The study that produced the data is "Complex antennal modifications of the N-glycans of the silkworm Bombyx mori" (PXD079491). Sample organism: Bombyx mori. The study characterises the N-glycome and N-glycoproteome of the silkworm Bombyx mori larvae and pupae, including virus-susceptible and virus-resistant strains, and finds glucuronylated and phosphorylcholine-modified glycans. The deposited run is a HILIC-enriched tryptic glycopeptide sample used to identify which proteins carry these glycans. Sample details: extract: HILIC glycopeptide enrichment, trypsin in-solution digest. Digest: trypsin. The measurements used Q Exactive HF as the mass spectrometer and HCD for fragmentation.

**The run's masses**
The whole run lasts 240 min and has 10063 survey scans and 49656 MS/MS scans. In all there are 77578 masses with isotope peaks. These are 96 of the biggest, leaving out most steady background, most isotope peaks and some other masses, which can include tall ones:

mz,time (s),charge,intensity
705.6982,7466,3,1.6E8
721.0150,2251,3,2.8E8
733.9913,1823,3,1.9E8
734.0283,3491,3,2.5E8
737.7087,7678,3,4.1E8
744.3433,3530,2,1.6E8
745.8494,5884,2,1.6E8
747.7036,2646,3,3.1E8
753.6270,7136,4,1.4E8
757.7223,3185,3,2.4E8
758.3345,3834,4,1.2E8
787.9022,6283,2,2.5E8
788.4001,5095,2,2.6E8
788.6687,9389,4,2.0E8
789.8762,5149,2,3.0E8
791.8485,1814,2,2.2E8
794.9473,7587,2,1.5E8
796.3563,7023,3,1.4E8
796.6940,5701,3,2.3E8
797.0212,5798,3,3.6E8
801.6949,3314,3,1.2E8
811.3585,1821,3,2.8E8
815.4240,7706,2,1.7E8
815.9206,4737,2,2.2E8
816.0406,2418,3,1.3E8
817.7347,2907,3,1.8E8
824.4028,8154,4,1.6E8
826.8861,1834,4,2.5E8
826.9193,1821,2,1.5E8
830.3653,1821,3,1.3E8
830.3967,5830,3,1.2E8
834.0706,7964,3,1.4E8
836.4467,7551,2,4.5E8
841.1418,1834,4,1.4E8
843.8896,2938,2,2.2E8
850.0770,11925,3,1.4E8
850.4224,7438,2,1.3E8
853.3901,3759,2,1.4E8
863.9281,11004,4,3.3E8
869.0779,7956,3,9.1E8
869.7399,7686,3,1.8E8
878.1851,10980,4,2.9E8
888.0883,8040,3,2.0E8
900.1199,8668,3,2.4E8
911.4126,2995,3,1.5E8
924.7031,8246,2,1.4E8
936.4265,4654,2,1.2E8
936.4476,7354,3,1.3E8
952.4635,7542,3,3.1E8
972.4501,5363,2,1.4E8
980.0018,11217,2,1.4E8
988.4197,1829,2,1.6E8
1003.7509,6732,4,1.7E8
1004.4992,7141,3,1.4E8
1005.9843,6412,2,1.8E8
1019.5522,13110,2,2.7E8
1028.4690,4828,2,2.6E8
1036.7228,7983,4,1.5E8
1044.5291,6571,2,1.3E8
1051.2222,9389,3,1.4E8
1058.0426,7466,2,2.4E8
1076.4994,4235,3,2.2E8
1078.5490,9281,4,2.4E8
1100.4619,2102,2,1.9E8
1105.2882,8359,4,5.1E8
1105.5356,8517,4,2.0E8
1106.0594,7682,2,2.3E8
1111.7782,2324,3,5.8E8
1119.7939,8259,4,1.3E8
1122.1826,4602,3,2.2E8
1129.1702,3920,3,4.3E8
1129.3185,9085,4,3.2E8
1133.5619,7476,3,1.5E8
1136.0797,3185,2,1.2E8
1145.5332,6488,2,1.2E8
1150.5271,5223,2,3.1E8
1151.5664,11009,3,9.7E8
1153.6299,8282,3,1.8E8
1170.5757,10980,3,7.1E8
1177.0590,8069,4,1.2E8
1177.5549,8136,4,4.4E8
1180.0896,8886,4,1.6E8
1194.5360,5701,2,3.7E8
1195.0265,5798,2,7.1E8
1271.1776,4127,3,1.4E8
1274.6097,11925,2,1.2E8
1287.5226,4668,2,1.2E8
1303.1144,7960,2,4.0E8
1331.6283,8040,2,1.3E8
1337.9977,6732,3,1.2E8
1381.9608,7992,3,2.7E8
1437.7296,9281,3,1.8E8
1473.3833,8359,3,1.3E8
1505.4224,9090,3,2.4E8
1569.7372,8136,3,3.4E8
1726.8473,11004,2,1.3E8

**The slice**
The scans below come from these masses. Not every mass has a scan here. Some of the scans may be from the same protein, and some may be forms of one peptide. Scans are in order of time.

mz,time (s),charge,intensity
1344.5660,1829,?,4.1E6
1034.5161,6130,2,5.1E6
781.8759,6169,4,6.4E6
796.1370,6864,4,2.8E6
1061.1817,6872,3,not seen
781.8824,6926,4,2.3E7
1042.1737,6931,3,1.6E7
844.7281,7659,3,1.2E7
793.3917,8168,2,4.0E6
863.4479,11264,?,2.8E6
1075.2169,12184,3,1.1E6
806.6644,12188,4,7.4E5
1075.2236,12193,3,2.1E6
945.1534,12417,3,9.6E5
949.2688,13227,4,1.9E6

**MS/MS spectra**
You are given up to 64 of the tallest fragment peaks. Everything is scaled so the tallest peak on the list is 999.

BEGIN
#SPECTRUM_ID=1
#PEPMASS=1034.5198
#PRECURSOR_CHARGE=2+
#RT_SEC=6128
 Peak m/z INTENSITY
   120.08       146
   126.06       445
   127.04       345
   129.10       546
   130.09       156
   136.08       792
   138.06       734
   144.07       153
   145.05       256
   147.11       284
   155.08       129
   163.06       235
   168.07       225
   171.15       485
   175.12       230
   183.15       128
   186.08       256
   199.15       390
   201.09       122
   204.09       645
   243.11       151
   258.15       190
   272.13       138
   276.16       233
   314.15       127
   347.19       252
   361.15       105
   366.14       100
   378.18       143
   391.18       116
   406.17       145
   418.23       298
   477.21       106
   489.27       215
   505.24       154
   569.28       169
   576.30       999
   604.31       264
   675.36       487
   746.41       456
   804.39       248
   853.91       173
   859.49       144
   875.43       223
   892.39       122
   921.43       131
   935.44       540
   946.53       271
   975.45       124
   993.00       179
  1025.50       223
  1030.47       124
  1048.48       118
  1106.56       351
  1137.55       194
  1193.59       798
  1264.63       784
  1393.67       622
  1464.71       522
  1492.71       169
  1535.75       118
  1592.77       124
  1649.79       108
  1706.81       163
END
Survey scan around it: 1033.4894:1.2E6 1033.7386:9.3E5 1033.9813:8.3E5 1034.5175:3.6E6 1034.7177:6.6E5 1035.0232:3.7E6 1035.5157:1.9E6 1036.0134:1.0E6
Explained peaks:
147.11 y_1
276.16 y_2
347.19 y_3
418.23 y_4
489.27 y_5
576.30 y_6
675.36 y_7
746.41 y_8
859.49 y_9
946.53 y_10
1106.56 y_11
1193.59 y_12
1264.63 y_13
1464.71 y_15
1535.75 y_16
1592.77 y_17
1649.79 y_18
1706.81 y_19
853.91 y_19++
935.44 y_20++
199.15 b_2
604.31 b_7
804.39 b_9
875.43 b_10
1492.71 b_16
129.10 y_1-H2O
130.09 y_1-NH3
258.15 y_2-H2O
171.15 a_2
1025.50 precursor-H2O++
201.09 internal AE
243.11 internal GGGA
272.13 internal AAE
136.08 immonium Y
Match: VVYGGGAAEASC(cam)SLAVSAAAEK [almost certain]

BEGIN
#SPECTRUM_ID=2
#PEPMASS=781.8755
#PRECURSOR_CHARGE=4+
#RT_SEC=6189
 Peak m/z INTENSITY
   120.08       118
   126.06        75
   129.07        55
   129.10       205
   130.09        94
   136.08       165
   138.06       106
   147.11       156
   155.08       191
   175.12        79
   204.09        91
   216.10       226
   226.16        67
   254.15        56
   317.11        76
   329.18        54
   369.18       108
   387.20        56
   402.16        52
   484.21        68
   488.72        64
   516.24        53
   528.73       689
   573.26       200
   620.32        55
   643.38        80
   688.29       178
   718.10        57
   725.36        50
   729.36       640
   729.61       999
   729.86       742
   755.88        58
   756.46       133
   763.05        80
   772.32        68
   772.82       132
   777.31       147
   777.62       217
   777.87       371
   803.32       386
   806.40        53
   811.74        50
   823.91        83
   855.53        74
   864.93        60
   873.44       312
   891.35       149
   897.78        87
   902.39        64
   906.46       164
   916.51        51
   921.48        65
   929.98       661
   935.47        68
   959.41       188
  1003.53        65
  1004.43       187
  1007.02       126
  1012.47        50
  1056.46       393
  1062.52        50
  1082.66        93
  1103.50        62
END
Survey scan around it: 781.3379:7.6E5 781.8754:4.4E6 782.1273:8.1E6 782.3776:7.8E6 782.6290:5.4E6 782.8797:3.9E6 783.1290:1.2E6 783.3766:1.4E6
Explained peaks:
147.11 y_1
1003.53 y_9
129.10 y_1-H2O
130.09 y_1-NH3
891.35 b_8-H2O
1004.43 b_9-H2O
777.62 precursor-NH3++++
777.87 precursor-NH3++++ M+1
Match: EQHDQAAEIHGQAVNAAVDHSWQAVDAVK [about even]

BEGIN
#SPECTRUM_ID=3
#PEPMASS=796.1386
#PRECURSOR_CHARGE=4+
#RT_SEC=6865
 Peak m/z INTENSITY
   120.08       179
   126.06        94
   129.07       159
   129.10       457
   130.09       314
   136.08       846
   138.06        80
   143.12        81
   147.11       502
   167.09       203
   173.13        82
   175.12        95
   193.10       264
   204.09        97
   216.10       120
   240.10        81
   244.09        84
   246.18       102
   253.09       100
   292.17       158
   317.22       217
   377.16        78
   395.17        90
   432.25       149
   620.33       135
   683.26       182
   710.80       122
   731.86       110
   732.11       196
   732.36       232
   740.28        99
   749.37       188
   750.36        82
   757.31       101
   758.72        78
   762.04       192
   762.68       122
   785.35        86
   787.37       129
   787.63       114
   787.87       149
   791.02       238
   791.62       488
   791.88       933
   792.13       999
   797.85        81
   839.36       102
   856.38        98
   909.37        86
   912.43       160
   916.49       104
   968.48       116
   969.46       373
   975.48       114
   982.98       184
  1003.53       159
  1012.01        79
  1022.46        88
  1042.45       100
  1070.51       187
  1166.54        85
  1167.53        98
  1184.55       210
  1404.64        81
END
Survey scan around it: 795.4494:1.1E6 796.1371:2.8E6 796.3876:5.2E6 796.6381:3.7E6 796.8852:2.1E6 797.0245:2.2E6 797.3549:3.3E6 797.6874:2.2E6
Explained peaks:
147.11 y_1
246.18 y_2
317.22 y_3
432.25 y_4
916.49 y_8
1003.53 y_9
1012.01 y_19++
975.48 y_27+++
731.86 y_27++++
395.17 b_3
909.37 b_8
1022.46 b_9
129.10 y_1-H2O
130.09 y_1-NH3
240.10 b_2-H2O
377.16 b_3-H2O
791.88 precursor-NH3++++
732.11 y_27++++ M+1
732.36 y_27++++ M+2
792.13 precursor-NH3++++ M+1
Match: EQHDQAAEIHGQAVNAAVDH(cam)SWQAVDAVK [less likely] / EQHDQAAEIHGQAVNAAVD(cam)HSWQAVDAVK [less likely]
The doubt is over which residue is modified.

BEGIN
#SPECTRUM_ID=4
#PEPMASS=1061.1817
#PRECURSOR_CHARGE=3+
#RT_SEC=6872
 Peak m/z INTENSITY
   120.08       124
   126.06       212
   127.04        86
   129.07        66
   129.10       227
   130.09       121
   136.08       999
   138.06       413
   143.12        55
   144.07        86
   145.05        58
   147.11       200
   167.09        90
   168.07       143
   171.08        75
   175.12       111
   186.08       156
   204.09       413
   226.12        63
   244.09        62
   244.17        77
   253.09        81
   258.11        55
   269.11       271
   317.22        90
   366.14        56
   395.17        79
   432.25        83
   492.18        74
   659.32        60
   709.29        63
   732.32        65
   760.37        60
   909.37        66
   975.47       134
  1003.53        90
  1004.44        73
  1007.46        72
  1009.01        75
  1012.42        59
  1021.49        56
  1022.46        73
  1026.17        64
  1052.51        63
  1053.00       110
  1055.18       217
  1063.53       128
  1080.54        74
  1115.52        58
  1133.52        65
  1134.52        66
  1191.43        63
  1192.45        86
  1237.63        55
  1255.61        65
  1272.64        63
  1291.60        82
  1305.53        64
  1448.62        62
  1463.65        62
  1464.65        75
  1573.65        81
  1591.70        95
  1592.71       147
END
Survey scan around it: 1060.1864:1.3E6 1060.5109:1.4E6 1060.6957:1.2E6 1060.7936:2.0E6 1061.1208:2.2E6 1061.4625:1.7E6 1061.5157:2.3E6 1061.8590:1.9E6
Explained peaks:
147.11 y_1
317.22 y_3
432.25 y_4
1003.53 y_9
1255.61 y_11
1080.54 y_20++
1272.64 y_24++
975.47 y_27+++
258.11 b_2
395.17 b_3
709.29 b_6
909.37 b_8
1022.46 b_9
1133.52 b_21++
129.10 y_1-H2O
130.09 y_1-NH3
492.18 b_4-H2O
1004.44 b_9-H2O
1055.18 precursor-H2O+++
Match: EQHDQAAEIH(cam)GQAVNAAVDHSWQAVDAVK [less likely]

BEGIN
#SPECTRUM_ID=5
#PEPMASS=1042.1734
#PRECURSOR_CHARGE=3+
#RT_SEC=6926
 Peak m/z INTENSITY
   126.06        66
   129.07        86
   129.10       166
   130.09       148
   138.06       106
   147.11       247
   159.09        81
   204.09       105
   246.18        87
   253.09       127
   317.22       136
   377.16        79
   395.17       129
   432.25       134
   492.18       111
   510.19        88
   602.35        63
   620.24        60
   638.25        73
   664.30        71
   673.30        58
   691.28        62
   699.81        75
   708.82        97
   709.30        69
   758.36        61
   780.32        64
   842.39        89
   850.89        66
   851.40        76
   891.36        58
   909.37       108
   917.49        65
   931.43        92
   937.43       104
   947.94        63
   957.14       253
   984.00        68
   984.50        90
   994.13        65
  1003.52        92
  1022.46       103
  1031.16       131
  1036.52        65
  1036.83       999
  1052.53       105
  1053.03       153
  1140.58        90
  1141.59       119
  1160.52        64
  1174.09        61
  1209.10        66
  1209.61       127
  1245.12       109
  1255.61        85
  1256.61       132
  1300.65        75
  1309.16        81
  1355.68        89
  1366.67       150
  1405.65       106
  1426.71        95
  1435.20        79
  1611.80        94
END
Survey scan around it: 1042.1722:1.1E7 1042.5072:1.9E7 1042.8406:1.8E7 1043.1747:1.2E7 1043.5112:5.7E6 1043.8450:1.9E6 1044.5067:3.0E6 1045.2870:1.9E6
Explained peaks:
147.11 y_1
246.18 y_2
317.22 y_3
432.25 y_4
602.35 y_6
1003.52 y_9
1140.58 y_10
1255.61 y_11
395.17 b_3
510.19 b_4
638.25 b_5
709.30 b_6
780.32 b_7
909.37 b_8
1022.46 b_9
129.10 y_1-H2O
130.09 y_1-NH3
377.16 b_3-H2O
492.18 b_4-H2O
620.24 b_5-H2O
691.28 b_6-H2O
891.36 b_8-H2O
159.09 immonium W
1141.59 y_10 M+1
1256.61 y_11 M+1
Match: EQHDQAAEIHGQAVNAAVDHSWQAVDAVK [almost certain]

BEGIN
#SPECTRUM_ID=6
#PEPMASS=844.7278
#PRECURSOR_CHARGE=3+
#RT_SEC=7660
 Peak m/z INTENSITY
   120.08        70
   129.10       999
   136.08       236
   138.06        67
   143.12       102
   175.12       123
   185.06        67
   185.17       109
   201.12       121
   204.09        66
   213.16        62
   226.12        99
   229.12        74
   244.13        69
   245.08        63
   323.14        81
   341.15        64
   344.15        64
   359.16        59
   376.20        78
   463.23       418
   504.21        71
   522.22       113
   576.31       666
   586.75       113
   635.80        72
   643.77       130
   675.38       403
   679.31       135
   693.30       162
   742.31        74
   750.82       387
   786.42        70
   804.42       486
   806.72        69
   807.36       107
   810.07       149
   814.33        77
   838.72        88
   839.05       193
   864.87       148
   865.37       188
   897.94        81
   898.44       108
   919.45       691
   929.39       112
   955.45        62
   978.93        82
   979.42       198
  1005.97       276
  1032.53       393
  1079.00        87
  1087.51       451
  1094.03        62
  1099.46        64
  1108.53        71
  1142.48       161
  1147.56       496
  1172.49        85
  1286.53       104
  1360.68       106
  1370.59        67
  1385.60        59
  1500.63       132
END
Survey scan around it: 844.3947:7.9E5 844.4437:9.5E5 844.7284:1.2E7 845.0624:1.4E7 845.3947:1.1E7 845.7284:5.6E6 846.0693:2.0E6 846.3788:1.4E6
Explained peaks: nothing assigned
Match: unknown

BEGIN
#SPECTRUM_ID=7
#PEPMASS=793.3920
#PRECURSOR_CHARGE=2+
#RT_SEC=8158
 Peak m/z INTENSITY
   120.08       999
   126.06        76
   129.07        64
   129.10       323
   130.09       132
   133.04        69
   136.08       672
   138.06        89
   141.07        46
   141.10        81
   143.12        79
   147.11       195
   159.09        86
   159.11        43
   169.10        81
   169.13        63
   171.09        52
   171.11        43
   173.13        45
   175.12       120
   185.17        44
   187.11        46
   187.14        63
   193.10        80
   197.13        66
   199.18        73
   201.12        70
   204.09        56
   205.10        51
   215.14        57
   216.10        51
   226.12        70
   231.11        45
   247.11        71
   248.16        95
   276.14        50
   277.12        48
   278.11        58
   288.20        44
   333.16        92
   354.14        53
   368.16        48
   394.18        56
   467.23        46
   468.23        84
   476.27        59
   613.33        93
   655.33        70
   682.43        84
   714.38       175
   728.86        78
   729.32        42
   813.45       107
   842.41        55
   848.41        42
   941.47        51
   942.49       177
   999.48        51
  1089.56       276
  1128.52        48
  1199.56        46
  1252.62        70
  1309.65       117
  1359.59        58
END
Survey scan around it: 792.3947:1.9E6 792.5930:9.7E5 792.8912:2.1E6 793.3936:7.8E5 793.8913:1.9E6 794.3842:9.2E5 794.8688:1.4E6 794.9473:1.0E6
Explained peaks:
147.11 y_1
999.48 y_8
1128.52 y_9
1199.56 y_10
1359.59 y_11
129.10 y_1-H2O
130.09 y_1-NH3
199.18 a_2
120.08 immonium F
133.04 immonium C(cam)
136.08 immonium Y
Match: ILC(cam)AEFLEANYDK [highly likely]

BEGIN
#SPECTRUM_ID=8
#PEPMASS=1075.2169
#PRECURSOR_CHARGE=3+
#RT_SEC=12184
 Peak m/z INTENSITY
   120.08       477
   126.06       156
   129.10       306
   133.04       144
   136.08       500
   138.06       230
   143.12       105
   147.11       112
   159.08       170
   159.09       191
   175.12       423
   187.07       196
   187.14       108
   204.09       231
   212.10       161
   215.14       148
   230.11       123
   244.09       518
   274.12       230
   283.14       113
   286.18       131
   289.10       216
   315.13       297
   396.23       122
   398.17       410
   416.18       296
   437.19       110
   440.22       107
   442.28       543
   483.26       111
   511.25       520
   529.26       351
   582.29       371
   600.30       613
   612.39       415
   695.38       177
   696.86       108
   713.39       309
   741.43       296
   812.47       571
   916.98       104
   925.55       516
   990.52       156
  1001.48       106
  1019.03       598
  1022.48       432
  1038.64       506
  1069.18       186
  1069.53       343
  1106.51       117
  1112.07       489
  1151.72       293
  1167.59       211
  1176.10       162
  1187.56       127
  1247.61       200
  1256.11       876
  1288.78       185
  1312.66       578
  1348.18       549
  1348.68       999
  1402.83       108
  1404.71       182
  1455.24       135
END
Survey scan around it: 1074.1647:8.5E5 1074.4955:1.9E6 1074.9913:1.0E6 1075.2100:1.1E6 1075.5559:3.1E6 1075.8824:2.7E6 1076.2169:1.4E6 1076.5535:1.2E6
Explained peaks:
175.12 y_1
442.28 y_4
612.39 y_6
741.43 y_7
812.47 y_8
925.55 y_9
1038.64 y_10
1151.72 y_11
1288.78 y_12
1402.83 y_13
916.98 y_17++
990.52 y_18++
1019.03 y_19++
1112.07 y_20++
1176.10 y_21++
1256.11 y_22++
1312.66 y_23++
1348.18 y_24++
1404.71 y_25++
1455.24 y_26++
187.07 b_2
244.09 b_3
315.13 b_4
416.18 b_5
529.26 b_6
600.30 b_7
713.39 b_8
1001.48 b_10
1187.56 b_11
1167.59 y_21-NH3++
1247.61 y_22-NH3++
398.17 b_5-H2O
511.25 b_6-H2O
582.29 b_7-H2O
695.38 b_8-H2O
159.08 a_2
1069.53 precursor-NH3+++
187.14 internal TL-CO
212.10 internal GAT-H2O
215.14 internal TL
230.11 internal GAT
274.12 internal IC(cam)
286.18 internal ATL
289.10 internal C(cam)Q
120.08 immonium F
133.04 immonium C(cam)
159.09 immonium W
1348.68 y_24++ M+1
Match: DAGATLAIC(cam)QWGFDDEANHLLLAEGLPAVR [almost certain]

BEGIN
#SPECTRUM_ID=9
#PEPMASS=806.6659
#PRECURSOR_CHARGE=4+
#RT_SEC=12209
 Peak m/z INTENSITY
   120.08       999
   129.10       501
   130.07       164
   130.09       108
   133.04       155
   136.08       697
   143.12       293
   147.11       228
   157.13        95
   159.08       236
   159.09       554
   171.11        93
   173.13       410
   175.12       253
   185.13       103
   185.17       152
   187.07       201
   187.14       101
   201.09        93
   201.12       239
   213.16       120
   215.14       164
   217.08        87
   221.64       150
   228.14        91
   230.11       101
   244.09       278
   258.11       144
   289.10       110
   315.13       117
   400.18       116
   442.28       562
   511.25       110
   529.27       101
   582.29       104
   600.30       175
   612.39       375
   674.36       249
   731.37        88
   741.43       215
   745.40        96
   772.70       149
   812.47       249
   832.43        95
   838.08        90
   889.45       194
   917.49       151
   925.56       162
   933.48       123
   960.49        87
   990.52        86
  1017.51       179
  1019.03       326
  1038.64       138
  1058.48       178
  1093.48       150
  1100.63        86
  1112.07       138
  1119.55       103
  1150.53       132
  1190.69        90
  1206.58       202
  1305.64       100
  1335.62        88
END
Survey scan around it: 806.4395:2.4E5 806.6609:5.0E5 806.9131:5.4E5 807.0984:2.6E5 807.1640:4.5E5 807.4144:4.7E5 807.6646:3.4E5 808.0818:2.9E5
The same neutral mass as scan 8, at another charge and at about the same time. The peaks in common include that scan's y_6, y_7, y_8, y_9, y_10, y_18++, y_19++ and y_20++.
Explained peaks:
175.12 y_1
442.28 y_4
221.64 y_4++
612.39 y_6
741.43 y_7
812.47 y_8
925.56 y_9
1038.64 y_10
990.52 y_18++
1019.03 y_19++
1112.07 y_20++
187.07 b_2
244.09 b_3
315.13 b_4
529.27 b_6
600.30 b_7
1093.48 b_20++
1206.58 b_22++
511.25 b_6-H2O
582.29 b_7-H2O
159.08 a_2
143.12 internal GL-CO
157.13 internal LA-CO
171.11 internal GL
185.13 internal LA
187.14 internal TL-CO
201.09 internal EA
215.14 internal TL
230.11 internal GAT
258.11 internal AEG
289.10 internal C(cam)Q
120.08 immonium F
133.04 immonium C(cam)
159.09 immonium W
Match: DAGATLAIC(cam)QWGFDDEANHLLLAEGLPAVR [almost certain]

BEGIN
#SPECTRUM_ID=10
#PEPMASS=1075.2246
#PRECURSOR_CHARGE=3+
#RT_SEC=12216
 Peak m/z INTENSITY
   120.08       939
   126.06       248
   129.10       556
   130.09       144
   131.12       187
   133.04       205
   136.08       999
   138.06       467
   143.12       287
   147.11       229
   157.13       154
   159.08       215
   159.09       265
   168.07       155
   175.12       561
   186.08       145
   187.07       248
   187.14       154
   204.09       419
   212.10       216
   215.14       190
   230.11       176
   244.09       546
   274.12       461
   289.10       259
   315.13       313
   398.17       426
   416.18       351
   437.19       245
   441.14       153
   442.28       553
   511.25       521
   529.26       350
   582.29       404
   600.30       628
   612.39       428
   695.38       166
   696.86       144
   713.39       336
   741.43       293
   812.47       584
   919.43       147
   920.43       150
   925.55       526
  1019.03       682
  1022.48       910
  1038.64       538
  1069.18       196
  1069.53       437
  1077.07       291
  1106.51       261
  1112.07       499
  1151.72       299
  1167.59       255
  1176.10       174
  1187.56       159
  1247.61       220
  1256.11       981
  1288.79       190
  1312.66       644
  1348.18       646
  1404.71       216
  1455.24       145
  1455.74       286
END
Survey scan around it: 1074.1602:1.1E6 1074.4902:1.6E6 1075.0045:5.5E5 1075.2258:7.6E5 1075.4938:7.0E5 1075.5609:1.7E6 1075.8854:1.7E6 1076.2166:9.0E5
Same neutral mass as scan 9, in a different charge state and at about the same time. Recurring here: that scan's y_4, y_6, y_7, y_8, y_9, y_10, y_19++ and y_20++.
Explained peaks:
175.12 y_1
442.28 y_4
612.39 y_6
741.43 y_7
812.47 y_8
925.55 y_9
1038.64 y_10
1151.72 y_11
1288.79 y_12
1019.03 y_19++
1112.07 y_20++
1176.10 y_21++
1256.11 y_22++
1312.66 y_23++
1348.18 y_24++
1404.71 y_25++
1455.24 y_26++
187.07 b_2
244.09 b_3
315.13 b_4
416.18 b_5
529.26 b_6
600.30 b_7
713.39 b_8
1187.56 b_11
1167.59 y_21-NH3++
1247.61 y_22-NH3++
398.17 b_5-H2O
511.25 b_6-H2O
582.29 b_7-H2O
695.38 b_8-H2O
159.08 a_2
1069.53 precursor-NH3+++
187.14 internal TL-CO
212.10 internal GAT-H2O
215.14 internal TL
230.11 internal GAT
274.12 internal IC(cam)
289.10 internal C(cam)Q
120.08 immonium F
133.04 immonium C(cam)
159.09 immonium W
1455.74 y_26++ M+1
Match: DAGATLAIC(cam)QWGFDDEANHLLLAEGLPAVR [highly likely]

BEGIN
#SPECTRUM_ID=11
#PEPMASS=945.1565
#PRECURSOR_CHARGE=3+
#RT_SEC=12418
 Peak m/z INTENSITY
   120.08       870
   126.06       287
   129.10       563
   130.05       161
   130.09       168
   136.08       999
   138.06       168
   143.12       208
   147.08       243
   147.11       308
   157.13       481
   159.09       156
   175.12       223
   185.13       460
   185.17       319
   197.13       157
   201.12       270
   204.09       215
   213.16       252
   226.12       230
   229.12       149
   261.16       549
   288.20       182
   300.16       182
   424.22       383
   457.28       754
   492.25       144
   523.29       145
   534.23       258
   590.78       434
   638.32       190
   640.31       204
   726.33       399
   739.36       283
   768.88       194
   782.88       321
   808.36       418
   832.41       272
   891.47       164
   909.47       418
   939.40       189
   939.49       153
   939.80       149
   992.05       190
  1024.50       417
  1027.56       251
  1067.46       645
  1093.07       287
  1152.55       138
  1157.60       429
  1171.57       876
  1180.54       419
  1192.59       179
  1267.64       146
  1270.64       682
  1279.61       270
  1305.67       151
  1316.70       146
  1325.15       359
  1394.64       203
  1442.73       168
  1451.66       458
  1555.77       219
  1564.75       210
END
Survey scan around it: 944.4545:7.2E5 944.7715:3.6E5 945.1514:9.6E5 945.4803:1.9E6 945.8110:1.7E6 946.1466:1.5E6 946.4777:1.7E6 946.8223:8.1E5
Explained peaks:
147.11 y_1
261.16 y_2
457.28 y_4
891.47 y_8
1192.59 y_11
1305.67 y_12
1442.73 y_13
1027.56 y_20++
1093.07 y_21++
1157.60 y_22++
1267.64 y_24++
1325.15 y_25++
185.13 b_2
300.16 b_3
129.10 y_1-H2O
130.09 y_1-NH3
157.13 a_2
120.08 immonium F
136.08 immonium Y
Match: IADGYEMAAALALTHLDSVSEAFPVNK [almost certain]
Probably co-isolated: RGETSYGGMQLVDGIVFDGLTDVYNK, charge 3, m/z 945.48; its peaks: y_3 424.22, y_4 523.29, y_5 638.32, y_6 739.36, b_8 808.36, y_8 909.47, b_9 939.40, y_9 1024.50, b_10 1067.46, y_10 1171.57, b_11 1180.54, y_11 1270.64, b_12 1279.61, b_13 1394.64, b_14 1451.66, y_14 1555.77, b_15 1564.75

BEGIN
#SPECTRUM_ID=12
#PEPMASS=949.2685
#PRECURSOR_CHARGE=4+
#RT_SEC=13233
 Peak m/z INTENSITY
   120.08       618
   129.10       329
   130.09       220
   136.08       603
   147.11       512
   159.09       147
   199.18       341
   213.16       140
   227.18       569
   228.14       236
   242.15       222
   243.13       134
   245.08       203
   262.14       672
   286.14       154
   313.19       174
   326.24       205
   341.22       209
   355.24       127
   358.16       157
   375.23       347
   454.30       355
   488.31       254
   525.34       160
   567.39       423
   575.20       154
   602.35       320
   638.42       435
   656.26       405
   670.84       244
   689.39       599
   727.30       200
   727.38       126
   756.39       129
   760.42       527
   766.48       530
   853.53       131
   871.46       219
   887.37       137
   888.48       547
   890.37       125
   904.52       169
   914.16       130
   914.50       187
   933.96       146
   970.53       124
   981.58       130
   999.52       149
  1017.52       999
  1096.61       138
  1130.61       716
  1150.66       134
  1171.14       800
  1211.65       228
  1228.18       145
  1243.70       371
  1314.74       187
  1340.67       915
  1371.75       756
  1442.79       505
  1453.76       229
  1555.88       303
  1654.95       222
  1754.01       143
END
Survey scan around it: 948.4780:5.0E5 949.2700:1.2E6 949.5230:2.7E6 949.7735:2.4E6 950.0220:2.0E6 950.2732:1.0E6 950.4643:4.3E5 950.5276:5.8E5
Explained peaks:
147.11 y_1
262.14 y_2
375.23 y_3
488.31 y_4
602.35 y_5
689.39 y_6
760.42 y_7
888.48 y_8
1017.52 y_9
1130.61 y_10
1243.70 y_11
1314.74 y_12
1371.75 y_13
1442.79 y_14
1555.88 y_15
1654.95 y_16
1754.01 y_17
1171.14 y_24++
227.18 b_2
326.24 b_3
454.30 b_4
567.39 b_5
638.42 b_6
766.48 b_7
981.58 b_9
1096.61 b_10
1340.67 b_12
1453.76 b_13
129.10 y_1-H2O
130.09 y_1-NH3
871.46 y_8-NH3
999.52 y_9-H2O
199.18 a_2
213.16 internal LV
228.14 internal VQ
242.15 internal QL
243.13 internal EI
245.08 internal DE
286.14 internal IGD
313.19 internal QLA
341.22 internal LVQ
355.24 internal GVVV
358.16 internal DEI
Match: LLVQLAQSQDDEIGDGTTGVVVLAGALLEQASNLLDK [almost certain]

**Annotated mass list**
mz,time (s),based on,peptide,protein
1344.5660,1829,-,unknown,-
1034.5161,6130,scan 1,VVYGGGAAEASC(cam)SLAVSAAAEK,T-complex protein 1 subunit epsilon (A0A8R1WPM8)
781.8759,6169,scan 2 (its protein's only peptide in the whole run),EQHDQAAEIHGQAVNAAVDHSWQAVDAVK (uncertain),"BmorCPFL1, if the peptide is right (rests on one peptide)"
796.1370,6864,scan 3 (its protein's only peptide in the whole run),EQHDQAAEIHGQAVNAAVDH(cam)SWQAVDAVK (only a guess),"BmorCPFL1, if the peptide is right (rests on one peptide)"
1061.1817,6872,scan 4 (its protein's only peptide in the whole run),EQHDQAAEIH(cam)GQAVNAAVDHSWQAVDAVK (only a guess),"BmorCPFL1, if the peptide is right (rests on one peptide)"
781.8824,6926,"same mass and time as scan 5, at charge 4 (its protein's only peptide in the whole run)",EQHDQAAEIHGQAVNAAVDHSWQAVDAVK,BmorCPFL1 (rests on one peptide)
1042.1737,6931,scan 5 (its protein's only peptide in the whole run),EQHDQAAEIHGQAVNAAVDHSWQAVDAVK,BmorCPFL1 (rests on one peptide)
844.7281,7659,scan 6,unknown,-
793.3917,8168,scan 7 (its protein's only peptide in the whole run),ILC(cam)AEFLEANYDK,Protein Mo25 (A0A8R2MAX9) (rests on one peptide)
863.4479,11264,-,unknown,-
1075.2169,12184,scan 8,DAGATLAIC(cam)QWGFDDEANHLLLAEGLPAVR,T-complex protein 1 subunit epsilon (A0A8R1WPM8)
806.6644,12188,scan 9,DAGATLAIC(cam)QWGFDDEANHLLLAEGLPAVR,T-complex protein 1 subunit epsilon (A0A8R1WPM8)
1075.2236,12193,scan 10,DAGATLAIC(cam)QWGFDDEANHLLLAEGLPAVR,T-complex protein 1 subunit epsilon (A0A8R1WPM8)
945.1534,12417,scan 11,IADGYEMAAALALTHLDSVSEAFPVNK,T-complex protein 1 subunit epsilon (A0A8R1WPM8)
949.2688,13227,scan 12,LLVQLAQSQDDEIGDGTTGVVVLAGALLEQASNLLDK,T-complex protein 1 subunit epsilon (A0A8R1WPM8)

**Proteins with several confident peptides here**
- Scans 1, 8, 9, 10, 11 and 12: 4 peptides of T-complex protein 1 subunit epsilon (101743807, A0A8R1WPM8). These scans cover residues 91-127, 134-160, 295-324 and 419-440 of its 542 residues.